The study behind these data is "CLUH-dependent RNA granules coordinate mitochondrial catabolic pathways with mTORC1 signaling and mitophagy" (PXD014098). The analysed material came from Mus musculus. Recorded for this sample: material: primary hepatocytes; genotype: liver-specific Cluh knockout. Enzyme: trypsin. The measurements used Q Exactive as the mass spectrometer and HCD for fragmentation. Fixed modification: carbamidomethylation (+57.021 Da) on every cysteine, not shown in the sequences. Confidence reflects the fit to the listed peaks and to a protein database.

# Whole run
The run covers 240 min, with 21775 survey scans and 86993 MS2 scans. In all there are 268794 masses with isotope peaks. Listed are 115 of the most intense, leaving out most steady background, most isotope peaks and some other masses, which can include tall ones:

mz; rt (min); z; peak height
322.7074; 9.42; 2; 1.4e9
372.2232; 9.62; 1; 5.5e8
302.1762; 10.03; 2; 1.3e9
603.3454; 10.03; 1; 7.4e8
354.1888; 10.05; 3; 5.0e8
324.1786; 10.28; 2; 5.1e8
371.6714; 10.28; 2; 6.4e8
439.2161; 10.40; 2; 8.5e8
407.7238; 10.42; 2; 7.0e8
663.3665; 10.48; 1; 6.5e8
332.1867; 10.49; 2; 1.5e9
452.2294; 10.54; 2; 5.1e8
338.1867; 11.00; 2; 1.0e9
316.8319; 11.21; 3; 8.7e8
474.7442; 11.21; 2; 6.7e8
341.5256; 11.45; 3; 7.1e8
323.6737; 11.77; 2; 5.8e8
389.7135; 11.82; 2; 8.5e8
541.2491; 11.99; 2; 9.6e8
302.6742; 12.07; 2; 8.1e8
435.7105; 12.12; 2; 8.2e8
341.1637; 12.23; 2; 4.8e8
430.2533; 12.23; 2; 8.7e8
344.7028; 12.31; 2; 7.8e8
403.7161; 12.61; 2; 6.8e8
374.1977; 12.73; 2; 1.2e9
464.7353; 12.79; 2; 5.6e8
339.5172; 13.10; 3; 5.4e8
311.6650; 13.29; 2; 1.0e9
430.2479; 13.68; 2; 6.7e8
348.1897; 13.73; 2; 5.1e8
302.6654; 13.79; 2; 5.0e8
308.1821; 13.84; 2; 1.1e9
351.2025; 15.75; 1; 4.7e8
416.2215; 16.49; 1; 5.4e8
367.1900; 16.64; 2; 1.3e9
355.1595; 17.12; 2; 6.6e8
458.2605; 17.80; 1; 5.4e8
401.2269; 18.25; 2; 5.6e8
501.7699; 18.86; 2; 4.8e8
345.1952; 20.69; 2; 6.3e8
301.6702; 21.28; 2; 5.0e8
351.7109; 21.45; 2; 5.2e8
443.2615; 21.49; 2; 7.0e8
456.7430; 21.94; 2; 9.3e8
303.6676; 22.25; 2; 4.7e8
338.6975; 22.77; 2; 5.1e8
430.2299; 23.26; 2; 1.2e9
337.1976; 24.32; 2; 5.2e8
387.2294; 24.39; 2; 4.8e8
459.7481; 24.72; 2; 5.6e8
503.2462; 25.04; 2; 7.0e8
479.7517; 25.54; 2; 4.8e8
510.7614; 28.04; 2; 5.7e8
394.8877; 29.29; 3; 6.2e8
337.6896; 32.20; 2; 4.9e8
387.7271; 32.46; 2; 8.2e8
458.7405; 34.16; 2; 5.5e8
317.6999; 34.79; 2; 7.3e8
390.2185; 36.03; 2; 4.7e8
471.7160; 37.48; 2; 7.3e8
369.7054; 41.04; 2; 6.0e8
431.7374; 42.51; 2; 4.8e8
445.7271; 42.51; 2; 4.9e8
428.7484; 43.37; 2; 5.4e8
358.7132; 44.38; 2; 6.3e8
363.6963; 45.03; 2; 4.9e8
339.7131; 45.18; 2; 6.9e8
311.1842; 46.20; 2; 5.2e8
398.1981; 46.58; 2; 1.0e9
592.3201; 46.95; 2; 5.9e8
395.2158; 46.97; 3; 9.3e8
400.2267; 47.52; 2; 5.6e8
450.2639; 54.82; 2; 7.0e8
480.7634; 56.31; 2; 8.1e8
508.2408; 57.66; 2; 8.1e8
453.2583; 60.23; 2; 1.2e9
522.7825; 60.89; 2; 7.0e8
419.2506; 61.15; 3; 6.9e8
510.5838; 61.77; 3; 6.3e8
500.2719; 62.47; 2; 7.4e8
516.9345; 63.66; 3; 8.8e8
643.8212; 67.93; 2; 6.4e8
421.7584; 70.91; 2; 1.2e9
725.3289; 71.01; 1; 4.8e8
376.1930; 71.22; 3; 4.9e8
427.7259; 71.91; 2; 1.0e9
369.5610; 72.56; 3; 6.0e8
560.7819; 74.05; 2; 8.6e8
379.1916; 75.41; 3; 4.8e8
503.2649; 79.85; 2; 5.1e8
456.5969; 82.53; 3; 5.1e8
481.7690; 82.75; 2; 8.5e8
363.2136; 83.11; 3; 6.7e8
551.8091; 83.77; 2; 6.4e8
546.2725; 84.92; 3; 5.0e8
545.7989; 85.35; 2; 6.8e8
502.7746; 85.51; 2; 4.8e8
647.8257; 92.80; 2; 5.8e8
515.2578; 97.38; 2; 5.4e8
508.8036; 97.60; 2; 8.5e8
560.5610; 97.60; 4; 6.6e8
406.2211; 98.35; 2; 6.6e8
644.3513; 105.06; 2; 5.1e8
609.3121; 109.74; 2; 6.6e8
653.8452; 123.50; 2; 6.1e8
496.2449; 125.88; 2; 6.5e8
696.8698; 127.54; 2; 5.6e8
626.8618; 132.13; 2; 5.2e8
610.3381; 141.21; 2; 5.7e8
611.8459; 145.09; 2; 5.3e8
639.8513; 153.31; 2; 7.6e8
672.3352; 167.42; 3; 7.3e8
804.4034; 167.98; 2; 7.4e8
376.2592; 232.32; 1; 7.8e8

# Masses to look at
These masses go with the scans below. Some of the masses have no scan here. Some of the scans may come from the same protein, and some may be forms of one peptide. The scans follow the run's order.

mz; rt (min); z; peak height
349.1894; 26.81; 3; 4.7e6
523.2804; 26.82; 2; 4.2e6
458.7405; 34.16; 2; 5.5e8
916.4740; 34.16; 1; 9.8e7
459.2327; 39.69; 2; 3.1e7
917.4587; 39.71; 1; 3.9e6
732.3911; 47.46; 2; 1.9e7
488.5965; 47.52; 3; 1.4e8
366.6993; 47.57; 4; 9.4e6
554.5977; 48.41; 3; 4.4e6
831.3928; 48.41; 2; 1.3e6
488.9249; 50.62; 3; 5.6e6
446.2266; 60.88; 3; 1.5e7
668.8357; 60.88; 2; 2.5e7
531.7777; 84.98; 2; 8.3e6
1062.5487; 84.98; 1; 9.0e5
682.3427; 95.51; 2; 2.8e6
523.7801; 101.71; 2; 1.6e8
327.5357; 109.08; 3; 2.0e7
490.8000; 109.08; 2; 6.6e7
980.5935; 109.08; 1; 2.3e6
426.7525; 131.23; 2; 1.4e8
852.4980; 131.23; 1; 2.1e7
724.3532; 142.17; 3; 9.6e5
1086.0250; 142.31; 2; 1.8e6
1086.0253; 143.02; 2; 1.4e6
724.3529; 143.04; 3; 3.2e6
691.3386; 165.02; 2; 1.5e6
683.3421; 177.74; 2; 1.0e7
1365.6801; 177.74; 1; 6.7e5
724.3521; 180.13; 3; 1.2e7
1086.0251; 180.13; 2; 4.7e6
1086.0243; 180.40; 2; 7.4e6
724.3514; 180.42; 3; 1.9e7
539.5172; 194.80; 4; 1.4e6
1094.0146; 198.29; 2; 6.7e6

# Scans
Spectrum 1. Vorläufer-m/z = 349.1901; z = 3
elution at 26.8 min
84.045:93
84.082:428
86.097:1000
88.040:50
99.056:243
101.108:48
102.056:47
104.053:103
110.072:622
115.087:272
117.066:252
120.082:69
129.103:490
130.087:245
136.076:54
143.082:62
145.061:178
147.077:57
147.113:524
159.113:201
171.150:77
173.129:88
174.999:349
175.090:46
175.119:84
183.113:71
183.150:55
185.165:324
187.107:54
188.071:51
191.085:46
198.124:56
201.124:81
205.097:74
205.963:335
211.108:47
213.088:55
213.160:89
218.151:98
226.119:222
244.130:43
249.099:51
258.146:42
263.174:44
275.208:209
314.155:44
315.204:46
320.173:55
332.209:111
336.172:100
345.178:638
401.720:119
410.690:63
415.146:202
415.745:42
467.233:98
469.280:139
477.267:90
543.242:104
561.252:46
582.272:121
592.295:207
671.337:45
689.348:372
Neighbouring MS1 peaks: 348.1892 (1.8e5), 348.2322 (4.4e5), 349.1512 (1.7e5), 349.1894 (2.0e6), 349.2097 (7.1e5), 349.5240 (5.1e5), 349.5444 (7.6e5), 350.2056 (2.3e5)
Annotated peaks: 147.113 = y1 +K, 275.208 = y2 +K, 477.267 = y4 +SD, 592.295 = y5 +N[Deamidated], 689.348 = y6 +P, 345.178 = y6++, 401.720 = y7++ +L, 145.061 = b2 +GS, 244.130 = b3 +V, 129.103 = y1-H2O, 130.087 = y1-NH3, 187.107 = y3-NH3++, 671.337 = y6-H2O, 336.172 = y6-H2O++, 226.119 = b3-H2O, 117.066 = a2, 185.165 = internal VL-CO, 213.088 = internal PN[Deamidated], 213.160 = internal VL, 415.146 = internal PN[Deamidated]SD, 543.242 = internal PN[Deamidated]SDK, 84.082 = Imm-K-NH3, 86.097 = Imm-L/I, 88.040 = Imm-D, 101.108 = Imm-K
Peptide: GSVLPN[Deamidated]SDKK
Estimated confidence: 99%

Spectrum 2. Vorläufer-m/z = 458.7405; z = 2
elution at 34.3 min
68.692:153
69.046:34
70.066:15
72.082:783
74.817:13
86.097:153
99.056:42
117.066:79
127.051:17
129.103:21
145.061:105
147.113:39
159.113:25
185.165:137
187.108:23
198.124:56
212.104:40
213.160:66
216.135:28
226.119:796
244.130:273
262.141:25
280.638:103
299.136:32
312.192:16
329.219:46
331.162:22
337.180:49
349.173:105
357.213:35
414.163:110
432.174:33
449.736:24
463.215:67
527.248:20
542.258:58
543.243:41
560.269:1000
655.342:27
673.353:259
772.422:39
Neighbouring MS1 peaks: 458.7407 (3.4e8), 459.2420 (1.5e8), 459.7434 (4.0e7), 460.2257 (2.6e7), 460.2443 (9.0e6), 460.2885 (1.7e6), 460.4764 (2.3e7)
Compared with scan 1, this peptide measures about 129.08 Da lighter. The peaks in common include scan 1's b2, b3 and y1. Moved by the same mass, divided by the ion's charge: that scan's y5 to 463.215 (y4 here), y6 to 560.269 (y5 here), y6++ to 280.638 (y5++ here), y7++ to 337.180 (y6++ here).
Annotated peaks: 147.113 = y1 +K, 262.141 = y2 +D, 349.173 = y3 +S, 463.215 = y4 +N, 560.269 = y5 +P, 280.638 = y5++, 673.353 = y6 +L, 337.180 = y6++, 772.422 = y7 +V, 145.061 = b2 +GS, 244.130 = b3 +V, 357.213 = b4 +L, 655.342 = b7 +PNS, 129.103 = y1-H2O, 331.162 = y3-H2O, 542.258 = y5-H2O, 543.243 = y5-NH3, 127.051 = b2-H2O, 226.119 = b3-H2O, 117.066 = a2, 216.135 = a3, 329.219 = a4, 449.736 = prec-H2O++, 159.113 = internal SV-CO, 185.165 = internal VL-CO, 187.108 = internal SV, 212.104 = internal PN, 213.160 = internal VL, 299.136 = internal PNS, 414.163 = internal PNSD, 70.066 = Imm-P, 72.082 = Imm-V, 86.097 = Imm-L/I
Peptide: GSVLPNSDK
Estimated confidence: 99%

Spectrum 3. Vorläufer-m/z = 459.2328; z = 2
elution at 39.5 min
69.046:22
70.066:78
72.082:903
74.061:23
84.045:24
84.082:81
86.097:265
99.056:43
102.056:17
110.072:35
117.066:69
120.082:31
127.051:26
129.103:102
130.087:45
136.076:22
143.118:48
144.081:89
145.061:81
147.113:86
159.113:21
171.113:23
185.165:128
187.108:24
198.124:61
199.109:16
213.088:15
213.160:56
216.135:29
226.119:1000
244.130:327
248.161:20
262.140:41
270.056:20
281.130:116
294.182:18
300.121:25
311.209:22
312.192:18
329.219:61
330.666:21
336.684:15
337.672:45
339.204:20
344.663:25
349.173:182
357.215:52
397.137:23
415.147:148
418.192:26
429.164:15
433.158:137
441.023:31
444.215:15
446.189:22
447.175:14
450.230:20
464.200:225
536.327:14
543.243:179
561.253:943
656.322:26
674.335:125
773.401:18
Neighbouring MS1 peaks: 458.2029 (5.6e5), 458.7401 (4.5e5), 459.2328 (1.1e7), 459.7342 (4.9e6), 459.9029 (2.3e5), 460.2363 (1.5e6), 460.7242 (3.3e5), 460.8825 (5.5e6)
Against scan 2, this peptide measures about 0.98 Da heavier. Recurring here: that scan's b2, b3, b4, y1, y2 and y3. Moved by the same mass, divided by the ion's charge: scan 2's b7 to 656.322, y4 to 464.200, y5 to 561.253, y5++ to 281.130, y6 to 674.335.
Annotated peaks: 147.113 = y1 +K, 262.140 = y2 +D, 349.173 = y3 +S, 464.200 = y4 +N[Deamidated], 561.253 = y5 +P, 281.130 = y5++, 674.335 = y6 +L, 337.672 = y6++, 773.401 = y7 +V, 145.061 = b2 +GS, 244.130 = b3 +V, 357.215 = b4 +L, 656.322 = b7 +PN[Deamidated]S, 129.103 = y1-H2O, 130.087 = y1-NH3, 446.189 = y4-H2O, 447.175 = y4-NH3, 543.243 = y5-H2O, 127.051 = b2-H2O, 226.119 = b3-H2O, 339.204 = b4-H2O, 117.066 = a2, 216.135 = a3, 329.219 = a4, 450.230 = prec-H2O++, 159.113 = internal SV-CO, 185.165 = internal VL-CO, 187.108 = internal SV, 213.088 = internal PN[Deamidated], 213.160 = internal VL, 300.121 = internal PN[Deamidated]S, 415.147 = internal PN[Deamidated]SD, 70.066 = Imm-P, 72.082 = Imm-V, 84.082 = Imm-K-NH3, 86.097 = Imm-L/I
Peptide: GSVLPN[Deamidated]SDK
Estimated confidence: 99%

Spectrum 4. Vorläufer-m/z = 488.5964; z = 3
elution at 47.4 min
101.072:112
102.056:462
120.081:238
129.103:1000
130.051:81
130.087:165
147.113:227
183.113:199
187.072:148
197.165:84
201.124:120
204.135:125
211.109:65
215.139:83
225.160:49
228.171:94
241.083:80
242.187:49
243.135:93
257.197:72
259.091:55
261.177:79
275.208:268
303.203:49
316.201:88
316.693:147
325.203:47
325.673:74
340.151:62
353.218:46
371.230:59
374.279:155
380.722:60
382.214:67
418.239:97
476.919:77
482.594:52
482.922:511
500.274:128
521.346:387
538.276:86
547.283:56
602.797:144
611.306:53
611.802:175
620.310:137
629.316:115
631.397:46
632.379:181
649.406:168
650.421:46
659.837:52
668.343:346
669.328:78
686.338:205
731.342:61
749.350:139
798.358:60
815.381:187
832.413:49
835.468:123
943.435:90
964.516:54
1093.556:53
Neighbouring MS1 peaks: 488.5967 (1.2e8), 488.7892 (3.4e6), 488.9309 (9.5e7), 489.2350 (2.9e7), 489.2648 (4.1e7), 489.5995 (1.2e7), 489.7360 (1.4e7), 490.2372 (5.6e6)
Annotated peaks: 147.113 = y1 +K, 275.208 = y2 +K, 374.279 = y3 +V, 521.346 = y4 +F, 261.177 = y4++, 649.406 = y5 +Q, 325.203 = y5++, 835.468 = y7 +GE, 418.239 = y7++, 964.516 = y8 +E, 1093.556 = y9 +E, 547.283 = y9++, 611.802 = y10++ +E, 668.343 = y11++ +L, 242.187 = b2 +KL, 371.230 = b3 +E, 500.274 = b4 +E, 629.316 = b5 +E, 686.338 = b6 +G, 815.381 = b7 +E, 943.435 = b8 +Q, 129.103 = y1-H2O, 130.087 = y1-NH3, 257.197 = y2-H2O, 632.379 = y5-NH3, 316.693 = y5-NH3++, 380.722 = y6-H2O++, 538.276 = y9-H2O++, 602.797 = y10-H2O++, 659.837 = y11-NH3++, 225.160 = b2-NH3, 353.218 = b3-H2O, 611.306 = b5-H2O, 798.358 = b7-NH3, 482.594 = prec-H2O+++, 482.922 = prec-NH3+++, 187.072 = internal EG, 215.139 = internal LE-CO, 228.171 = internal VK, 241.083 = internal EE-H2O, 243.135 = internal LE, 259.091 = internal EE, 101.072 = Imm-Q, 102.056 = Imm-E, 120.081 = Imm-F
Peptide: KLEEEGEQFVKK
Estimated confidence: 99%

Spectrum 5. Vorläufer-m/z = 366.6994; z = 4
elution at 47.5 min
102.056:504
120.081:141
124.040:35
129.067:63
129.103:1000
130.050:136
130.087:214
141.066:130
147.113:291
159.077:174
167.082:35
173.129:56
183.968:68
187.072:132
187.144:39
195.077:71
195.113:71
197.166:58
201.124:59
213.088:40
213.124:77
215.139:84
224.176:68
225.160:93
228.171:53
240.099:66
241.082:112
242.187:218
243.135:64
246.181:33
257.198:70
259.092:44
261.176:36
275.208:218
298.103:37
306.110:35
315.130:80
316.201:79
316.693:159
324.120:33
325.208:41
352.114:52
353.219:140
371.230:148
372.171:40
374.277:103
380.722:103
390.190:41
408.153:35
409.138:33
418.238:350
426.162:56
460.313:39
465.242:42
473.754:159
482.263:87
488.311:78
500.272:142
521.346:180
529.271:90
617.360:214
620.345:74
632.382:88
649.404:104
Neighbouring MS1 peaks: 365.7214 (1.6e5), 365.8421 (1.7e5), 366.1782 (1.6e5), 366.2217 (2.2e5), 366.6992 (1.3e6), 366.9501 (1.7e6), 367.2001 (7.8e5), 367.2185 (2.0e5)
The same neutral mass as scan 4, at another charge and at about the same time. Shared peaks include scan 4's y1, y2, y3, y4, y4++, y5, y5++ and y7++.
Annotated peaks: 147.113 = y1 +K, 275.208 = y2 +K, 374.277 = y3 +V, 521.346 = y4 +F, 261.176 = y4++, 649.404 = y5 +Q, 325.208 = y5++, 418.238 = y7++ +GE, 242.187 = b2 +KL, 371.230 = b3 +E, 500.272 = b4 +E, 129.103 = y1-H2O, 130.087 = y1-NH3, 257.198 = y2-H2O, 632.382 = y5-NH3, 316.693 = y5-NH3++, 380.722 = y6-H2O++, 473.754 = y8-H2O++, 224.176 = b2-H2O, 225.160 = b2-NH3, 353.219 = b3-H2O, 482.263 = b4-H2O, 159.077 = internal EG-CO, 187.072 = internal EG, 215.139 = internal LE-CO, 228.171 = internal VK, 241.082 = internal EE-H2O, 243.135 = internal LE, 259.092 = internal EE, 315.130 = internal GEQ, 102.056 = Imm-E, 120.081 = Imm-F
Peptide: KLEEEGEQFVKK
Estimated confidence: 99%

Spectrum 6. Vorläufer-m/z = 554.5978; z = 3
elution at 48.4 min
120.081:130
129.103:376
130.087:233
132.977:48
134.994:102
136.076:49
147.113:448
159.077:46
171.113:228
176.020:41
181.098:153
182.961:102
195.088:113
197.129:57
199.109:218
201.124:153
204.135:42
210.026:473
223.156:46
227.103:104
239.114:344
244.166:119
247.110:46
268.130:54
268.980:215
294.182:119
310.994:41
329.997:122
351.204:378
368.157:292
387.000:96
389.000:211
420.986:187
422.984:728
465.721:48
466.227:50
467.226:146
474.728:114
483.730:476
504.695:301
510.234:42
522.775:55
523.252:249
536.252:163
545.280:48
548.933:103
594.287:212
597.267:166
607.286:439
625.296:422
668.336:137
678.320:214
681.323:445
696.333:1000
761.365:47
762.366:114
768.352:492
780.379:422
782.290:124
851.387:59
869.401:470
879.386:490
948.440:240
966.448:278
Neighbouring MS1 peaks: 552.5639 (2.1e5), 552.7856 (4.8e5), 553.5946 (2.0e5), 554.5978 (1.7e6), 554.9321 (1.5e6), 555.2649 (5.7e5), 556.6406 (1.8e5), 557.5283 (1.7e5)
Annotated peaks: 147.113 = y1 +K, 294.182 = y2 +F, 351.204 = y3 +G, 466.227 = y4 +D, 523.252 = y5 +G, 594.287 = y6 +A, 681.323 = y7 +S, 768.352 = y8 +S, 869.401 = y9 +T, 966.448 = y10 +P, 483.730 = y10++, 239.114 = b2 +TH, 368.157 = b3 +Q[Deamidated], 467.226 = b4 +V, 625.296 = b6 +SA, 696.333 = b7 +A, 129.103 = y1-H2O, 130.087 = y1-NH3, 851.387 = y9-H2O, 948.440 = y10-H2O, 474.728 = y10-H2O++, 536.252 = b5-H2O, 607.286 = b6-H2O, 678.320 = b7-H2O, 668.336 = a7, 159.077 = internal SA, 171.113 = internal PT-CO, 181.098 = internal PT-H2O, 199.109 = internal PT, 120.081 = Imm-F
Peptide: THQ[Deamidated]VSAAPTSSAGDGFK
Estimated confidence: 99%

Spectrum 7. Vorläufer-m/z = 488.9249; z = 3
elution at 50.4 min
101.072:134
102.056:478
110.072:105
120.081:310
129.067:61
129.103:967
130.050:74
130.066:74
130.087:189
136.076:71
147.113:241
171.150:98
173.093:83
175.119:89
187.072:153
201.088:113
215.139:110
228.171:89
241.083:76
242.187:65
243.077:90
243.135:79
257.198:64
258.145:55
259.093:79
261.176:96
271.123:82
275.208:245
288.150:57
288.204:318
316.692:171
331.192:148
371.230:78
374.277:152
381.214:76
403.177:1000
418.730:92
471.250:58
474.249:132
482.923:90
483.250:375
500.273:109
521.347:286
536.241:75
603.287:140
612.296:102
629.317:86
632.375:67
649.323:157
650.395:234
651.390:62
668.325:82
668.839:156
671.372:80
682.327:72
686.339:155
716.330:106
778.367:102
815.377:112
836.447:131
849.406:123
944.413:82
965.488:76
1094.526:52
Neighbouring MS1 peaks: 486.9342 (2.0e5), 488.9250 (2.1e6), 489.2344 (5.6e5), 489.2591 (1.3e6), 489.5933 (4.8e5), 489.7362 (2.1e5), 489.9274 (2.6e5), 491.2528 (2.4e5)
Against scan 5, this peptide measures about 0.98 Da heavier. The peaks in common include that scan's b2, b3, b4, y1, y2, y3, y4 and y4++. Shifted by that mass, divided by the ion's charge: scan 5's y5 to 650.395, y7++ to 418.730.
Annotated peaks: 147.113 = y1 +K, 275.208 = y2 +K, 374.277 = y3 +V, 521.347 = y4 +F, 261.176 = y4++, 650.395 = y5 +Q[Deamidated], 836.447 = y7 +GE, 418.730 = y7++, 965.488 = y8 +E, 483.250 = y8++, 1094.526 = y9 +E, 612.296 = y10++ +E, 668.839 = y11++ +L, 242.187 = b2 +KL, 371.230 = b3 +E, 500.273 = b4 +E, 629.317 = b5 +E, 686.339 = b6 +G, 815.377 = b7 +E, 944.413 = b8 +Q[Deamidated], 129.103 = y1-H2O, 130.087 = y1-NH3, 257.198 = y2-H2O, 381.214 = y6-H2O++, 474.249 = y8-H2O++, 603.287 = y10-H2O++, 668.325 = b6-H2O, 482.923 = prec-H2O+++, 187.072 = internal EG, 215.139 = internal LE-CO, 228.171 = internal VK, 241.083 = internal EE-H2O, 243.135 = internal LE, 259.093 = internal EE, 102.056 = Imm-E, 120.081 = Imm-F
Peptide: KLEEEGEQ[Deamidated]FVKK
Estimated confidence: 99%

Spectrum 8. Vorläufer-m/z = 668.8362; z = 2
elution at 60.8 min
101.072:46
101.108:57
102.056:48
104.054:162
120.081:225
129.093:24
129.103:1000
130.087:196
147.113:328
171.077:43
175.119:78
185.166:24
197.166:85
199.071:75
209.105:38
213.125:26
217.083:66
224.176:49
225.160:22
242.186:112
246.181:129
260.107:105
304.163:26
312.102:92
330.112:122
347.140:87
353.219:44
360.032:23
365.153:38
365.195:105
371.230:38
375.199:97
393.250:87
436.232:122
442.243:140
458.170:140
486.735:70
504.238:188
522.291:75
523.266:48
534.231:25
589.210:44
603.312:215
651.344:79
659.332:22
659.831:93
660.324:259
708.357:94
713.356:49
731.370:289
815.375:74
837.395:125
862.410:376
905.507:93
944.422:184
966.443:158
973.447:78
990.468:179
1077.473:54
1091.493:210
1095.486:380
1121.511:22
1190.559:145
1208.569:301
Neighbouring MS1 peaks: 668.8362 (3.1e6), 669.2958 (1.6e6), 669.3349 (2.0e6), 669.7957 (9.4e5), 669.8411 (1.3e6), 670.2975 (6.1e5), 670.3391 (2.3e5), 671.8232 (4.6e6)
Against scan 7, this peptide measures about 128.10 Da lighter. Recurring here: that scan's b2, b3, b7, b8 and y1. Moved by the same mass: that scan's y3 to 246.181 (y2 here), y4 to 393.250 (y3 here), y5 to 522.291 (y4 here), y7 to 708.357 (y6 here), y8 to 837.395 (y7 here).
Annotated peaks: 147.113 = y1 +K, 246.181 = y2 +V, 393.250 = y3 +F, 522.291 = y4 +Q[Deamidated], 708.357 = y6 +GE, 837.395 = y7 +E, 966.443 = y8 +E, 1095.486 = y9 +E, 1208.569 = y10 +L, 242.186 = b2 +KL, 371.230 = b3 +E, 815.375 = b7, 944.422 = b8 +Q[Deamidated], 1091.493 = b9 +F, 1190.559 = b10 +V, 129.103 = y1-H2O, 130.087 = y1-NH3, 1077.473 = y9-H2O, 224.176 = b2-H2O, 225.160 = b2-NH3, 353.219 = b3-H2O, 101.108 = a1, 659.831 = prec-H2O++, 660.324 = prec-NH3++, 102.056 = Imm-E, 120.081 = Imm-F
Peptide: KLEEEGEQ[Deamidated]FVK
Estimated confidence: 99%

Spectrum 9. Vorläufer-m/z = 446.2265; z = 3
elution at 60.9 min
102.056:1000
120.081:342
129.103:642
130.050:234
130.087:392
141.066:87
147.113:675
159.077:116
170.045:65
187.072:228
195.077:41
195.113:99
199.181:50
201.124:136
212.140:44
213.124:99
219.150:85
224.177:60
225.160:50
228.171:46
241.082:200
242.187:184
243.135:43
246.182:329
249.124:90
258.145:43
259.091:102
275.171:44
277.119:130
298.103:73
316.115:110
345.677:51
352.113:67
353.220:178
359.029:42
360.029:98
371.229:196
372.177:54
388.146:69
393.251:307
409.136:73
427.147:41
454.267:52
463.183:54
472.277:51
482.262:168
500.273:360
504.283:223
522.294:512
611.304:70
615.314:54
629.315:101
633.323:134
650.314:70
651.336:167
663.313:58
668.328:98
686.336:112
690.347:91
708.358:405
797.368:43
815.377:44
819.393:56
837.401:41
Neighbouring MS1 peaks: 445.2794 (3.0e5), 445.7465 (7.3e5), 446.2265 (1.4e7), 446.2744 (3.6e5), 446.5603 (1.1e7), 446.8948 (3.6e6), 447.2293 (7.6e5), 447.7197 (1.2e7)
Same neutral mass as scan 8, at another charge and at about the same time. Shared peaks include that scan's b3, b7, y1, y2, y3, y4, y6 and y7.
Annotated peaks: 147.113 = y1 +K, 246.182 = y2 +V, 393.251 = y3 +F, 522.294 = y4 +Q[Deamidated], 651.336 = y5 +E, 708.358 = y6 +G, 837.401 = y7 +E, 242.187 = b2 +KL, 371.229 = b3 +E, 500.273 = b4 +E, 629.315 = b5 +E, 686.336 = b6 +G, 815.377 = b7 +E, 129.103 = y1-H2O, 130.087 = y1-NH3, 228.171 = y2-H2O, 504.283 = y4-H2O, 633.323 = y5-H2O, 690.347 = y6-H2O, 345.677 = y6-H2O++, 819.393 = y7-H2O, 224.177 = b2-H2O, 225.160 = b2-NH3, 353.220 = b3-H2O, 482.262 = b4-H2O, 611.304 = b5-H2O, 668.328 = b6-H2O, 797.368 = b7-H2O, 472.277 = a4, 159.077 = internal EG-CO, 187.072 = internal EG, 241.082 = internal EE-H2O, 243.135 = internal LE, 249.124 = internal Q[Deamidated]F-CO, 259.091 = internal EE, 277.119 = internal Q[Deamidated]F, 298.103 = internal EEG-H2O, 316.115 = internal EEG, 372.177 = internal LEE, 463.183 = internal GEQ[Deamidated]F, 102.056 = Imm-E, 120.081 = Imm-F
Peptide: KLEEEGEQ[Deamidated]FVK
Estimated confidence: 99%

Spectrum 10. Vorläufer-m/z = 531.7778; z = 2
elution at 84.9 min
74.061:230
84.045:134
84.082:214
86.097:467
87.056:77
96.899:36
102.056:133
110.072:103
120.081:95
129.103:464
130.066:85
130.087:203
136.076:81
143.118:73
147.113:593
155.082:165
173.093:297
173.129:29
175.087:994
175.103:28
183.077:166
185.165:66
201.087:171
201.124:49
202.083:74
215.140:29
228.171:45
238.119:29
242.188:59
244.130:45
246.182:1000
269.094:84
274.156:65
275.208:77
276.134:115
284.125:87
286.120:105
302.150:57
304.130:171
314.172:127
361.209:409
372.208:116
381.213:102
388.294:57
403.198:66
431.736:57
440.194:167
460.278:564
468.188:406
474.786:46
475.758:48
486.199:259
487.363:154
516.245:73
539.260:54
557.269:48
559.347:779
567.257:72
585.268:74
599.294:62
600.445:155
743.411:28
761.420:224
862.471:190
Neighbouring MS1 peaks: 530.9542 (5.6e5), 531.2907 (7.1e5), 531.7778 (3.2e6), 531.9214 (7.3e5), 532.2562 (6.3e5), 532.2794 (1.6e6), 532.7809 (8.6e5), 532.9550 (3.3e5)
Annotated peaks: 147.113 = y1 +K, 246.182 = y2 +V, 361.209 = y3 +D, 460.278 = y4 +V, 559.347 = y5 +V, 761.420 = y6 +W[Oxidation], 381.213 = y6++, 862.471 = y7 +T, 431.736 = y7++, 201.087 = b2 +EA, 129.103 = y1-H2O, 130.087 = y1-NH3, 228.171 = y2-H2O, 743.411 = y6-H2O, 372.208 = y6-H2O++, 183.077 = b2-H2O, 284.125 = b3-H2O, 486.199 = b4-H2O, 585.268 = b5-H2O, 102.056 = a1, 173.093 = a2, 274.156 = internal W[Oxidation]V-CO, 276.134 = internal TW[Oxidation]-CO, 286.120 = internal TW[Oxidation]-H2O, 302.150 = internal W[Oxidation]V, 304.130 = internal TW[Oxidation], 314.172 = internal VVD, 403.198 = internal TW[Oxidation]V, 516.245 = internal W[Oxidation]VVD, 74.061 = Imm-T, 84.045 = Imm-E-H2O, 84.082 = Imm-K-NH3
Peptide: EATW[Oxidation]VVDVK
Estimated confidence: 90%

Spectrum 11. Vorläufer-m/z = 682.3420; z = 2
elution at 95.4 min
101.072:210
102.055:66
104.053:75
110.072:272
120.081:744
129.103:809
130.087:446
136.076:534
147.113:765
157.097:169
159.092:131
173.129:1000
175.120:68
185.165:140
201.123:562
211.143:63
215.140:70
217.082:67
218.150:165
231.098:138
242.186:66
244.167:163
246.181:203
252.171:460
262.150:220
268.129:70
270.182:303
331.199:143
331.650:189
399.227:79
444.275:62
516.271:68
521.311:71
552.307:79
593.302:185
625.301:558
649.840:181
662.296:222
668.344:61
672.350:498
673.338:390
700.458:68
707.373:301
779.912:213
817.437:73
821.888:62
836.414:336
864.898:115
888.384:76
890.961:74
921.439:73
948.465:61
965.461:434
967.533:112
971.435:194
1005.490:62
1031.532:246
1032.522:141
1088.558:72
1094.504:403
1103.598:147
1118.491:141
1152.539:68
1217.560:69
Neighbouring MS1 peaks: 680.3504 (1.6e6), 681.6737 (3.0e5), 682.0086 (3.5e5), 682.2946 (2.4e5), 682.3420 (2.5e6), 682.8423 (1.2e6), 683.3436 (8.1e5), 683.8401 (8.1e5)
Against scan 8, this peptide measures about 27.01 Da heavier. Shared peaks include that scan's y1 and y2. Shifted by that mass: that scan's b8 to 971.435, b9 to 1118.491, b10 to 1217.560.
Annotated peaks: 147.113 = y1 +K, 246.181 = y2 +V, 521.311 = y4 +QF, 707.373 = y6 +GE, 836.414 = y7 +E, 965.461 = y8 +E, 1094.504 = y9 +E, 157.097 = b1 +[Formyl]-K, 270.182 = b2 +L, 399.227 = b3 +E, 971.435 = b8, 1118.491 = b9 +F, 1217.560 = b10 +V, 130.087 = y1-NH3, 252.171 = b2-H2O, 129.103 = a1, 242.186 = a2, 673.338 = prec-H2O++, 101.072 = Imm-Q, 102.055 = Imm-E, 120.081 = Imm-F
Peptide: [Formyl]-KLEEEGEQFVK
Estimated confidence: 75%

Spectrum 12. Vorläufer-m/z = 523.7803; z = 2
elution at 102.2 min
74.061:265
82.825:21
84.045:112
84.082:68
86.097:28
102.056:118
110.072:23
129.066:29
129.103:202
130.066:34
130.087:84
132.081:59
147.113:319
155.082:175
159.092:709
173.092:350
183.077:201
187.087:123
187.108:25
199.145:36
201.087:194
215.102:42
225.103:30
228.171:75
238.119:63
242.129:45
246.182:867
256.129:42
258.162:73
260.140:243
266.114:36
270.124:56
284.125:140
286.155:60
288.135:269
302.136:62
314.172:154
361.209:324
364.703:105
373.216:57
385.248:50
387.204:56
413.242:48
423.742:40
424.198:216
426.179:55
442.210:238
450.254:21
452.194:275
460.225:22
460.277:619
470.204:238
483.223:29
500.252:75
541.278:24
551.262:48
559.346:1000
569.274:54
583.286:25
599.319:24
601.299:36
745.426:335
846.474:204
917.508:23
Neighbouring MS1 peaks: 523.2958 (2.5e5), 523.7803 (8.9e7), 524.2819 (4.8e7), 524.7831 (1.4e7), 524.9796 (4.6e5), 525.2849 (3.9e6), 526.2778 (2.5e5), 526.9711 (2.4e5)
Against scan 10, the neutral mass is about 15.99 Da lighter. Recurring here: that scan's b2, y1, y2, y3, y4 and y5. Moved by the same mass, divided by the ion's charge: that scan's y6 to 745.426, y6++ to 373.216, y7 to 846.474, y7++ to 423.742.
Annotated peaks: 147.113 = y1 +K, 246.182 = y2 +V, 361.209 = y3 +D, 460.277 = y4 +V, 559.346 = y5 +V, 745.426 = y6 +W, 373.216 = y6++, 846.474 = y7 +T, 423.742 = y7++, 917.508 = y8 +A, 201.087 = b2 +EA, 302.136 = b3 +T, 129.103 = y1-H2O, 130.087 = y1-NH3, 228.171 = y2-H2O, 364.703 = y6-NH3++, 450.254 = y8-H2O++, 183.077 = b2-H2O, 284.125 = b3-H2O, 470.204 = b4-H2O, 569.274 = b5-H2O, 102.056 = a1, 173.092 = a2, 187.108 = internal VD-CO, 199.145 = internal VV, 215.102 = internal VD, 258.162 = internal WV-CO, 260.140 = internal TW-CO, 270.124 = internal TW-H2O, 286.155 = internal WV, 288.135 = internal TW, 314.172 = internal VVD, 387.204 = internal TWV, 413.242 = internal VVDV, 500.252 = internal WVVD, 74.061 = Imm-T, 84.045 = Imm-E-H2O, 84.082 = Imm-K-NH3, 159.092 = Imm-W
Peptide: EATWVVDVK
Estimated confidence: 99%

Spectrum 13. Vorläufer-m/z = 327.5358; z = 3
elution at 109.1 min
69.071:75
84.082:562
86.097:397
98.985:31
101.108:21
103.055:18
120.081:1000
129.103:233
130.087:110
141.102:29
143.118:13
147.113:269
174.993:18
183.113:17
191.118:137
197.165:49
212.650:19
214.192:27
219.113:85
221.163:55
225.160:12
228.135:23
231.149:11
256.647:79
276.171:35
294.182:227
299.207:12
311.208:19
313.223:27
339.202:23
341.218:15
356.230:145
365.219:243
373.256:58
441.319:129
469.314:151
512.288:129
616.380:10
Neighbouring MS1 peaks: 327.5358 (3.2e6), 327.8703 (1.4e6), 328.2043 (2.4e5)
Annotated peaks: 147.113 = y1 +K, 294.182 = y2 +F, 365.219 = y3 +A, 183.113 = y3++, 512.288 = y4 +F, 256.647 = y4++, 228.135 = y6+++ +GI, 299.207 = b3 +KIG, 356.230 = b4 +G, 469.314 = b5 +I, 616.380 = b6 +F, 129.103 = y1-H2O, 130.087 = y1-NH3, 276.171 = y2-H2O, 225.160 = b2-NH3, 141.102 = b3-H2O++, 339.202 = b4-NH3, 101.108 = a1, 214.192 = a2, 441.319 = a5, 191.118 = internal FA-CO, 219.113 = internal FA, 341.218 = internal IGGI, 84.082 = Imm-K-NH3, 86.097 = Imm-L/I, 120.081 = Imm-F
Peptide: KIGGIFAFK
Estimated confidence: 99%

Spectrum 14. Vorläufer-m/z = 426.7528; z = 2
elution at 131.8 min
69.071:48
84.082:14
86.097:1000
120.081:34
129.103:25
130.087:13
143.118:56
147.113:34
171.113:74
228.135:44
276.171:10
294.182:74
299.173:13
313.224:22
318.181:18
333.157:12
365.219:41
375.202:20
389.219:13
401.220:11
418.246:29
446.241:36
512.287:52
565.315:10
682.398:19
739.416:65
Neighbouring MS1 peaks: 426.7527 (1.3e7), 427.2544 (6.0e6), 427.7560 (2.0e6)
Compared with scan 13, the neutral mass is about 128.09 Da lighter. Shared peaks include that scan's y1, y2, y3 and y4. Moved by the same mass: scan 13's b3 to 171.113 (b2 here), b4 to 228.135 (b3 here).
Annotated peaks: 147.113 = y1 +K, 294.182 = y2 +F, 365.219 = y3 +A, 512.287 = y4 +F, 682.398 = y6 +GI, 739.416 = y7 +G, 171.113 = b2 +IG, 228.135 = b3 +G, 129.103 = y1-H2O, 130.087 = y1-NH3, 276.171 = y2-H2O, 143.118 = a2, 318.181 = internal GIF, 375.202 = internal GGIF, 389.219 = internal GIFA, 84.082 = Imm-K-NH3, 86.097 = Imm-L/I, 120.081 = Imm-F
Peptide: IGGIFAFK
Estimated confidence: 99%

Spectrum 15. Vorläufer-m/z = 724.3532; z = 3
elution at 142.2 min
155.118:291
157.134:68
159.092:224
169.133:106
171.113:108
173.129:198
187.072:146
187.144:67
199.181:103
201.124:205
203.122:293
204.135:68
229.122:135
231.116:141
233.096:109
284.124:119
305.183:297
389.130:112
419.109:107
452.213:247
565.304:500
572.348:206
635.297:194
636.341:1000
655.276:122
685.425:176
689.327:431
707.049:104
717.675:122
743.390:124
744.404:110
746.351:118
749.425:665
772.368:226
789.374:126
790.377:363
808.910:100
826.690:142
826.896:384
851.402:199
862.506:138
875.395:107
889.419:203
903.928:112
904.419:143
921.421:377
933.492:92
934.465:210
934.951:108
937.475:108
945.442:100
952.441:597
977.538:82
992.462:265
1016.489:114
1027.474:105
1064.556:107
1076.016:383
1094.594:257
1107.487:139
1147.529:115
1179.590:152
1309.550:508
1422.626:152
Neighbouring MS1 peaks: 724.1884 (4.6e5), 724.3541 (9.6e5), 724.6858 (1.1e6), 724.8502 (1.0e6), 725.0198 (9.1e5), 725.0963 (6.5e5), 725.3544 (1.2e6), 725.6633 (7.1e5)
Annotated peaks: 204.135 = y2 +GK, 305.183 = y3 +T, 452.213 = y4 +M[Oxidation], 565.304 = y5 +L, 636.341 = y6 +A, 749.425 = y7 +L, 862.506 = y8 +L, 977.538 = y9 +D, 1064.556 = y10 +S, 1179.590 = y11 +D, 689.327 = b6, 790.377 = b7 +T, 921.421 = b8 +M, 992.462 = b9 +A, 1107.487 = b10 +D, 1309.550 = b12 +SD, 655.276 = b12++, 1422.626 = b13 +L, 685.425 = y7-CH4SO, 772.368 = b7-H2O, 187.072 = internal AD, 233.096 = internal TM, 389.130 = internal ADSD
Peptide: KADCTITMADSDLLALM[Oxidation]TGK
Estimated confidence: 99%

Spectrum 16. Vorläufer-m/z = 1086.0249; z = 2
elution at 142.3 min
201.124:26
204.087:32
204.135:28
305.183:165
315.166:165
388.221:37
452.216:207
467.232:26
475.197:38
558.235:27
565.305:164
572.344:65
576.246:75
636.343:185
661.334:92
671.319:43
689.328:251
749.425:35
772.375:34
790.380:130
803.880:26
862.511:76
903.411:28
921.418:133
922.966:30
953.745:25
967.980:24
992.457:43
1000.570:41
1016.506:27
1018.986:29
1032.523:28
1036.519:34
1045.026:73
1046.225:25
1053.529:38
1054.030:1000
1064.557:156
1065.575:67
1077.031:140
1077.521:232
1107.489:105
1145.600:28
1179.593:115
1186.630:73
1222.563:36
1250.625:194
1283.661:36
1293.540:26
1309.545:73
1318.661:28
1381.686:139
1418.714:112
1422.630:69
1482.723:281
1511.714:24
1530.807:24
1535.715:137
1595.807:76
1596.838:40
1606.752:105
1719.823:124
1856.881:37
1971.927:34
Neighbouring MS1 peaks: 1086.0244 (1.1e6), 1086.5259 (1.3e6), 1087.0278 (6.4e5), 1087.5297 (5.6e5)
Same neutral mass as scan 15, at another charge and at about the same time. The peaks in common include that scan's y3, y4, y5, y6, y7, y8, y10 and y11.
Annotated peaks: 204.135 = y2 +GK, 305.183 = y3 +T, 452.216 = y4 +M[Oxidation], 565.305 = y5 +L, 636.343 = y6 +A, 749.425 = y7 +L, 862.511 = y8 +L, 1064.557 = y10 +SD, 1179.593 = y11 +D, 1250.625 = y12 +A, 1381.686 = y13 +M, 1482.723 = y14 +T, 1595.807 = y15 +I, 1856.881 = y17 +CT, 1971.927 = y18 +D, 315.166 = b3 +KAD, 475.197 = b4 +C, 576.246 = b5 +T, 689.328 = b6 +I, 790.380 = b7 +T, 921.418 = b8 +M, 992.457 = b9 +A, 1107.489 = b10 +D, 1309.545 = b12 +SD, 1422.630 = b13 +L, 1535.715 = b14 +L, 1606.752 = b15 +A, 803.880 = b15++, 1719.823 = b16 +L, 388.221 = y4-CH4SO, 572.344 = y6-CH4SO, 1000.570 = y10-CH4SO, 1186.630 = y12-CH4SO, 558.235 = b5-H2O, 671.319 = b6-H2O, 772.375 = b7-H2O, 903.411 = b8-H2O, 661.334 = a6, 1054.030 = prec-CH4SO++, 1077.031 = prec-H2O++, 1077.521 = prec-NH3++
Peptide: KADCTITMADSDLLALM[Oxidation]TGK
Estimated confidence: 99%

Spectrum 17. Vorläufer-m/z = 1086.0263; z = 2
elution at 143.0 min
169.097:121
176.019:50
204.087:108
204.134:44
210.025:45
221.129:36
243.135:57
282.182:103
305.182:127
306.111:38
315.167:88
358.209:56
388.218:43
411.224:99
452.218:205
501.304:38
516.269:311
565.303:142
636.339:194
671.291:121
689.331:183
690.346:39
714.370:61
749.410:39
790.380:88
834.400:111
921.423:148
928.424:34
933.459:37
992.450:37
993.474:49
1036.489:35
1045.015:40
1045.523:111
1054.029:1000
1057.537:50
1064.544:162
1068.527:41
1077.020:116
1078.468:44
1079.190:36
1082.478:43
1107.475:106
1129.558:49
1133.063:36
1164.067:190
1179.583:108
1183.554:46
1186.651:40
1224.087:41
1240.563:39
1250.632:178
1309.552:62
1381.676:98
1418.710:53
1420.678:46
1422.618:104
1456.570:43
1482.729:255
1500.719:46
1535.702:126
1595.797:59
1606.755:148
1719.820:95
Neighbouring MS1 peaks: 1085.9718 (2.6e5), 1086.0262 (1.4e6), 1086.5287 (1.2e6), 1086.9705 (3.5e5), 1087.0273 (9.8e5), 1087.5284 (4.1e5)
The same neutral mass as scan 15, in a different charge state. Recurring here: scan 15's b13, y2, y3, y4, y5, y6, y7 and y11.
Annotated peaks: 204.134 = y2 +GK, 305.182 = y3 +T, 452.218 = y4 +M[Oxidation], 565.303 = y5 +L, 636.339 = y6 +A, 749.410 = y7 +L, 1179.583 = y11, 1250.632 = y12 +A, 1381.676 = y13 +M, 1482.729 = y14 +T, 1595.797 = y15 +I, 315.167 = b3 +KAD, 689.331 = b6 +CTI, 790.380 = b7 +T, 921.423 = b8 +M, 992.450 = b9 +A, 1107.475 = b10 +D, 1309.552 = b12 +SD, 1422.618 = b13 +L, 1535.702 = b14 +L, 1606.755 = b15 +A, 1719.820 = b16 +L, 388.218 = y4-CH4SO, 501.304 = y5-CH4SO, 1054.029 = prec-CH4SO++, 1077.020 = prec-H2O++, 306.111 = internal M[Oxidation]TG
Peptide: KADCTITMADSDLLALM[Oxidation]TGK
Estimated confidence: 99%

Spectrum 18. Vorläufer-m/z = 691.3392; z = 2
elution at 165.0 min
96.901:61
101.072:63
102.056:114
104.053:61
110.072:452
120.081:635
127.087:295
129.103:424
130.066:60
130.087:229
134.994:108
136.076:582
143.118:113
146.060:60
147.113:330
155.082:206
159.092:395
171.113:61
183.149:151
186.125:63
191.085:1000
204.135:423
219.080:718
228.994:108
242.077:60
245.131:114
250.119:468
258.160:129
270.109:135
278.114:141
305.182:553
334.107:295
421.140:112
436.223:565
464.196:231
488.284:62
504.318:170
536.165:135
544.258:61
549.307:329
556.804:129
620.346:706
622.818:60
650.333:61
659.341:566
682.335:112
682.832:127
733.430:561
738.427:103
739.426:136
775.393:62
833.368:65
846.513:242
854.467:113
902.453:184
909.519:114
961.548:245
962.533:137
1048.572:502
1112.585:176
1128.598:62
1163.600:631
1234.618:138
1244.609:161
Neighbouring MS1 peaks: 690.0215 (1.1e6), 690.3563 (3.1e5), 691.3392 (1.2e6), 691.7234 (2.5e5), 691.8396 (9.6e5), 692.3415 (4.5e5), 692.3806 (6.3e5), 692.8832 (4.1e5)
Annotated peaks: 147.113 = y1 +K, 204.135 = y2 +G, 305.182 = y3 +T, 436.223 = y4 +M, 549.307 = y5 +L, 620.346 = y6 +A, 733.430 = y7 +L, 846.513 = y8 +L, 961.548 = y9 +D, 1048.572 = y10 +S, 1163.600 = y11 +D, 219.080 = b2 +M[Oxidation]A, 334.107 = b3 +D, 421.140 = b4 +S, 536.165 = b5 +D, 833.368 = b8 +LLA, 129.103 = y1-H2O, 130.087 = y1-NH3, 186.125 = y2-H2O, 155.082 = b2-CH4SO, 270.109 = b3-CH4SO, 191.085 = a2, 659.341 = prec-CH4SO++, 682.335 = prec-H2O++, 682.832 = prec-NH3++, 245.131 = internal LM, 104.053 = Imm-M
Peptide: M[Oxidation]ADSDLLALMTGK
Estimated confidence: 99%

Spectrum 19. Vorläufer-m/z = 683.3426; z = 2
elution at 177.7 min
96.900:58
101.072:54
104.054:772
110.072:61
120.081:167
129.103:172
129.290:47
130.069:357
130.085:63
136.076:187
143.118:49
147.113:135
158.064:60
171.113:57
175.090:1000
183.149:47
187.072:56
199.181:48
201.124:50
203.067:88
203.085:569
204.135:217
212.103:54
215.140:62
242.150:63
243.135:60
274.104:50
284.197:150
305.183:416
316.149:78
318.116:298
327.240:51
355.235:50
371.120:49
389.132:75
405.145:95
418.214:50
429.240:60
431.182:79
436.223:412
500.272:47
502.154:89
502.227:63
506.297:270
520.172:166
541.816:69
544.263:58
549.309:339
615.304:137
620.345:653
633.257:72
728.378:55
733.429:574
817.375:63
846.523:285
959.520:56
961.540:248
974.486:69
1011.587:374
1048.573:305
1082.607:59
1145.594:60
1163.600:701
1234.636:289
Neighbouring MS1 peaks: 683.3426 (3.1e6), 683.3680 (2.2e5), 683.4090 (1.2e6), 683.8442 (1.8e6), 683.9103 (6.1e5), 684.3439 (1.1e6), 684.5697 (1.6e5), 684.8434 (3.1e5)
Relative to scan 18, this peptide measures about 15.99 Da lighter. Shared peaks include scan 18's y3, y4, y5, y6, y7, y9, y10 and y11. Shifted by that mass: that scan's b2 to 203.085, b3 to 318.116, b4 to 405.145, b5 to 520.172, b8 to 817.375.
Annotated peaks: 147.113 = y1 +K, 204.135 = y2 +G, 305.183 = y3 +T, 436.223 = y4 +M, 549.309 = y5 +L, 620.345 = y6 +A, 733.429 = y7 +L, 961.540 = y9 +DL, 1048.573 = y10 +S, 1163.600 = y11 +D, 1234.636 = y12 +A, 203.085 = b2 +MA, 318.116 = b3 +D, 405.145 = b4 +S, 520.172 = b5 +D, 633.257 = b6 +L, 817.375 = b8 +LA, 129.103 = y1-H2O, 130.085 = y1-NH3, 418.214 = y4-H2O, 1145.594 = y11-H2O, 175.090 = a2, 187.072 = internal AD, 203.067 = internal DS, 274.104 = internal ADS, 316.149 = internal SDL, 389.132 = internal ADSD, 104.054 = Imm-M
Peptide: MADSDLLALMTGK
Estimated confidence: 99%

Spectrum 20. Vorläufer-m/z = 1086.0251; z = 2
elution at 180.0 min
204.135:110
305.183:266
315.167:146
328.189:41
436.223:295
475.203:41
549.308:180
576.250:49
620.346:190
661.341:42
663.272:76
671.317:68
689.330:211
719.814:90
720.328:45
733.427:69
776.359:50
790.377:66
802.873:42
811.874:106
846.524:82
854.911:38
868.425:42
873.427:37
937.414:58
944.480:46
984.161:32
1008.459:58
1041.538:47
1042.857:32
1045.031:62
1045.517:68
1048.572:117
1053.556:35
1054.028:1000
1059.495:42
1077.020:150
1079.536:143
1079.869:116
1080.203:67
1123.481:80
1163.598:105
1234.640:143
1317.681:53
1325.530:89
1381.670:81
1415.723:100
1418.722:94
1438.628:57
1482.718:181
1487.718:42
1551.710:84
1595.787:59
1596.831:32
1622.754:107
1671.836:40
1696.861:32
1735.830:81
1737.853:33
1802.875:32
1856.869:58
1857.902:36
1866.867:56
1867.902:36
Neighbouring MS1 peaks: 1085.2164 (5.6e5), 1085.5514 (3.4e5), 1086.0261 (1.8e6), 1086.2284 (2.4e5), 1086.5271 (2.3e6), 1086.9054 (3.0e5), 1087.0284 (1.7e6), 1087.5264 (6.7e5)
Same precursor as scan 16, but 38 min later. A modification may sit on another residue here, which would move the fragments between the two sites. Shared peaks include that scan's b6, b7, y2, y3, y13, y14, y15 and y17.
Annotated peaks: 204.135 = y2 +GK, 305.183 = y3 +T, 436.223 = y4 +M, 549.308 = y5 +L, 620.346 = y6 +A, 733.427 = y7 +L, 846.524 = y8 +L, 1048.572 = y10 +SD, 1163.598 = y11 +D, 1234.640 = y12 +A, 1381.670 = y13 +M[Oxidation], 1482.718 = y14 +T, 1595.787 = y15 +I, 1696.861 = y16 +T, 1856.869 = y17 +C, 315.167 = b3 +KAD, 475.203 = b4 +C, 576.250 = b5 +T, 689.330 = b6 +I, 790.377 = b7 +T, 937.414 = b8 +M[Oxidation], 1008.459 = b9 +A, 1123.481 = b10 +D, 1325.530 = b12 +SD, 663.272 = b12++, 1438.628 = b13 +L, 719.814 = b13++, 1551.710 = b14 +L, 776.359 = b14++, 1622.754 = b15 +A, 811.874 = b15++, 1735.830 = b16 +L, 868.425 = b16++, 1866.867 = b17 +M, 1317.681 = y13-CH4SO, 1418.722 = y14-CH4SO, 671.317 = b6-H2O, 1487.718 = b14-CH4SO, 802.873 = b15-H2O++, 1671.836 = b16-CH4SO, 1802.875 = b17-CH4SO, 1054.028 = prec-CH4SO++, 1077.020 = prec-H2O++
Peptide: KADCTITM[Oxidation]ADSDLLALMTGK
Estimated confidence: 99%

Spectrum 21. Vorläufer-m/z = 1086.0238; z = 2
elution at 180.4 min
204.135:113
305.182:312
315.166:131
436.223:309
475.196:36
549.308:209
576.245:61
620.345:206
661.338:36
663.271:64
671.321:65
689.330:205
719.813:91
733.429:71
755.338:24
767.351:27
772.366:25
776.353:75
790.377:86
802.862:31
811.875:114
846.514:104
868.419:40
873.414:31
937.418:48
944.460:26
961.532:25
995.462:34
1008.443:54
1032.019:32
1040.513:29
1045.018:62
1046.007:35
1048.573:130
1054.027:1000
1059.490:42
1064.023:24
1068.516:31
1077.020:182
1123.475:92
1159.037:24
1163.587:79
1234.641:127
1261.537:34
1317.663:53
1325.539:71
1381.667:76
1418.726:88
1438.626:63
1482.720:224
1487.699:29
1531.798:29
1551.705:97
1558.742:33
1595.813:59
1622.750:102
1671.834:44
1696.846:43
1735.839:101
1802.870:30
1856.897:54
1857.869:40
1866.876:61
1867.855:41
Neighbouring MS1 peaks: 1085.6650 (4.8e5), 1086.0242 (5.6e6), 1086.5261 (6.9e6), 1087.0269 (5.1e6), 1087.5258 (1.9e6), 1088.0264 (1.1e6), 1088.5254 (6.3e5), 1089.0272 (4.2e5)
The same precursor as scan 16, but 38 min later. A modification may sit on another residue here, which would move the fragments between the two sites. Recurring here: that scan's b6, b7, y2, y3, y13, y14, y15 and y17.
Annotated peaks: 204.135 = y2 +GK, 305.182 = y3 +T, 436.223 = y4 +M, 549.308 = y5 +L, 620.345 = y6 +A, 733.429 = y7 +L, 846.514 = y8 +L, 961.532 = y9 +D, 1048.573 = y10 +S, 1163.587 = y11 +D, 1234.641 = y12 +A, 1381.667 = y13 +M[Oxidation], 1482.720 = y14 +T, 1595.813 = y15 +I, 1696.846 = y16 +T, 1856.897 = y17 +C, 315.166 = b3 +KAD, 475.196 = b4 +C, 576.245 = b5 +T, 689.330 = b6 +I, 790.377 = b7 +T, 937.418 = b8 +M[Oxidation], 1008.443 = b9 +A, 1123.475 = b10 +D, 1325.539 = b12 +SD, 663.271 = b12++, 1438.626 = b13 +L, 719.813 = b13++, 1551.705 = b14 +L, 776.353 = b14++, 1622.750 = b15 +A, 811.875 = b15++, 1735.839 = b16 +L, 868.419 = b16++, 1866.876 = b17 +M, 1418.726 = y14-CH4SO, 1531.798 = y15-CH4SO, 671.321 = b6-H2O, 772.366 = b7-H2O, 873.414 = b8-CH4SO, 1261.537 = b12-CH4SO, 1487.699 = b14-CH4SO, 767.351 = b14-H2O++, 1558.742 = b15-CH4SO, 802.862 = b15-H2O++, 1671.834 = b16-CH4SO, 1802.870 = b17-CH4SO, 661.338 = a6, 1054.027 = prec-CH4SO++, 1077.020 = prec-H2O++
Peptide: KADCTITM[Oxidation]ADSDLLALMTGK
Estimated confidence: 99%

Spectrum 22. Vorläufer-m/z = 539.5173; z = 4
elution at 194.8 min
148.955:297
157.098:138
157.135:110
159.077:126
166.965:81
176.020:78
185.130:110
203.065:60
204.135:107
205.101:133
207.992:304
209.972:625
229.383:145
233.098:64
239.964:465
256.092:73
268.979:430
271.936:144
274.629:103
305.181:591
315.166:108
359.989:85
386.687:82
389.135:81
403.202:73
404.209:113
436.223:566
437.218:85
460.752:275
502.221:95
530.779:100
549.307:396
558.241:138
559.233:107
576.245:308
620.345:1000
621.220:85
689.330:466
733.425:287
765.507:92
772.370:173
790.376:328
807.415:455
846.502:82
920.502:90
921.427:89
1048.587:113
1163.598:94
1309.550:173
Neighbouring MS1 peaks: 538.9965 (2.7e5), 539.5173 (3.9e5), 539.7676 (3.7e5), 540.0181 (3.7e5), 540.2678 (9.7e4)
Against scan 21, the neutral mass is about 15.99 Da lighter. Recurring here: that scan's y3, y4, y5, y6, y7, y8, y10 and y11. Moved by the same mass: scan 21's b8 to 921.427, b12 to 1309.550.
Annotated peaks: 204.135 = y2 +GK, 305.181 = y3 +T, 436.223 = y4 +M, 549.307 = y5 +L, 620.345 = y6 +A, 733.425 = y7 +L, 846.502 = y8 +L, 1048.587 = y10 +SD, 1163.598 = y11 +D, 315.166 = b3 +KAD, 576.245 = b5 +CT, 689.330 = b6 +I, 790.376 = b7 +T, 921.427 = b8 +M, 1309.550 = b12, 558.241 = b5-H2O, 772.370 = b7-H2O, 386.687 = b7-H2O++, 157.135 = internal LA-CO, 159.077 = internal TG, 185.130 = internal LA, 203.065 = internal DS, 205.101 = internal TM-CO, 233.098 = internal TM, 403.202 = internal LMTG
Peptide: KADCTITMADSDLLALMTGK
Estimated confidence: 99%

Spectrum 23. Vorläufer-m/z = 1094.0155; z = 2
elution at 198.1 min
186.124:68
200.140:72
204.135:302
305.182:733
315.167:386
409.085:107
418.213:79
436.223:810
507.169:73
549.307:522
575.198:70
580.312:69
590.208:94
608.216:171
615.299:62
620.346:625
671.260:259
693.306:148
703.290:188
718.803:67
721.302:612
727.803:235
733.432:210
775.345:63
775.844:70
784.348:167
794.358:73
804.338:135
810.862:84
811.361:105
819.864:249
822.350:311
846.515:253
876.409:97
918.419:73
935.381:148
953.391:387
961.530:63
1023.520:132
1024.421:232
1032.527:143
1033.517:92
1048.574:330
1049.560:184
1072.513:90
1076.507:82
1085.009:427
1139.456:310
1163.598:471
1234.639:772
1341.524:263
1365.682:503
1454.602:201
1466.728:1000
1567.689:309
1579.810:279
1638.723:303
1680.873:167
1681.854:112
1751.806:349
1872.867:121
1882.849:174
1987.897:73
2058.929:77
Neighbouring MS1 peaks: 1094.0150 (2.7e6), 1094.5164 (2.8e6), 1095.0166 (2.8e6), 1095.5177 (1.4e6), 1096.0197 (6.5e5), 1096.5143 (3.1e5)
Compared with scan 17, this peptide measures about 15.98 Da heavier. Shared peaks include scan 17's b3, y2 and y3.
Annotated peaks: 204.135 = y2 +GK, 305.182 = y3 +T, 1872.867 = y17, 1987.897 = y18 +D, 2058.929 = y19 +A, 200.140 = b2 +KA, 315.167 = b3 +D, 1882.849 = b17, 186.124 = y2-H2O, 1085.009 = prec-H2O++
Peptide: KADCTITM[Oxidation]ADSDLLALM[Oxidation]TGK
Estimated confidence: 90%

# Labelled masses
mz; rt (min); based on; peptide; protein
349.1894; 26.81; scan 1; GSVLPN[Deamidated]SDKK; Scp2
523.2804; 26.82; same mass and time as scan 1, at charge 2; GSVLPN[Deamidated]SDKK; Scp2
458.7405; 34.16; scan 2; GSVLPNSDK; Scp2
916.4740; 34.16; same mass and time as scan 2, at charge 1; GSVLPNSDK; Scp2
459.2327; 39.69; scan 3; GSVLPN[Deamidated]SDK; Scp2
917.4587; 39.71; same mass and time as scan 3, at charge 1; GSVLPN[Deamidated]SDK; Scp2
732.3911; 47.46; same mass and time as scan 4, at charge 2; KLEEEGEQFVKK; Scp2
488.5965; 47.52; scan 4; KLEEEGEQFVKK; Scp2
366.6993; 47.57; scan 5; KLEEEGEQFVKK; Scp2
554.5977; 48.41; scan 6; THQ[Deamidated]VSAAPTSSAGDGFK; Scp2
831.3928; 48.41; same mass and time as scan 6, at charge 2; THQ[Deamidated]VSAAPTSSAGDGFK; Scp2
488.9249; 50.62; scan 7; KLEEEGEQ[Deamidated]FVKK; Scp2
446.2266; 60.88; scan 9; KLEEEGEQ[Deamidated]FVK; Scp2
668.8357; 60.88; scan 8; KLEEEGEQ[Deamidated]FVK; Scp2
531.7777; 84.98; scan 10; EATW[Oxidation]VVDVK; Scp2
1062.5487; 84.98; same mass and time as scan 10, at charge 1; EATW[Oxidation]VVDVK; Scp2
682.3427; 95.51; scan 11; [Formyl]-KLEEEGEQFVK (uncertain); Scp2, if the peptide is right
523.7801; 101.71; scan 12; EATWVVDVK; Scp2
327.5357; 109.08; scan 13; KIGGIFAFK; Scp2
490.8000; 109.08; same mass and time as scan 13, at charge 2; KIGGIFAFK; Scp2
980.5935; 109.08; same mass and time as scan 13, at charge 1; KIGGIFAFK; Scp2
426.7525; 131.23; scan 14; IGGIFAFK; Scp2
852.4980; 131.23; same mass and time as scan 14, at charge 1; IGGIFAFK; Scp2
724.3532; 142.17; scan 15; KADCTITMADSDLLALM[Oxidation]TGK; Scp2
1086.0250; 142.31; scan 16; KADCTITMADSDLLALM[Oxidation]TGK; Scp2
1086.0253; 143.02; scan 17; KADCTITMADSDLLALM[Oxidation]TGK; Scp2
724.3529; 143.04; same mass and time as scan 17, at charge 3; KADCTITMADSDLLALM[Oxidation]TGK; Scp2
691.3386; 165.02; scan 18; M[Oxidation]ADSDLLALMTGK; Scp2
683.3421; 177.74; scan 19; MADSDLLALMTGK; Scp2
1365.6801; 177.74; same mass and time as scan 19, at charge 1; MADSDLLALMTGK; Scp2
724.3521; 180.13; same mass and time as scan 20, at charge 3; KADCTITM[Oxidation]ADSDLLALMTGK; Scp2
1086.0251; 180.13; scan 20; KADCTITM[Oxidation]ADSDLLALMTGK; Scp2
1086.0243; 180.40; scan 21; KADCTITM[Oxidation]ADSDLLALMTGK; Scp2
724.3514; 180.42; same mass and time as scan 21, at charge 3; KADCTITM[Oxidation]ADSDLLALMTGK; Scp2
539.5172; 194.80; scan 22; KADCTITMADSDLLALMTGK; Scp2
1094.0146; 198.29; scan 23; KADCTITM[Oxidation]ADSDLLALM[Oxidation]TGK; Scp2

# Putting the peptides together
- Scans 1, 2, 3, 4, 5, 6, 7, 8, 9, 10, 12, 13, 14, 15, 16, 17, 18, 19, 20, 21, 22 and 23: 10 peptides of Sterol carrier protein 2 (Scp2, P32020). These scans cover residues 416-432, 443-462, 471-479 and 483-511 of its 547 residues. Scan 11 may belong here too.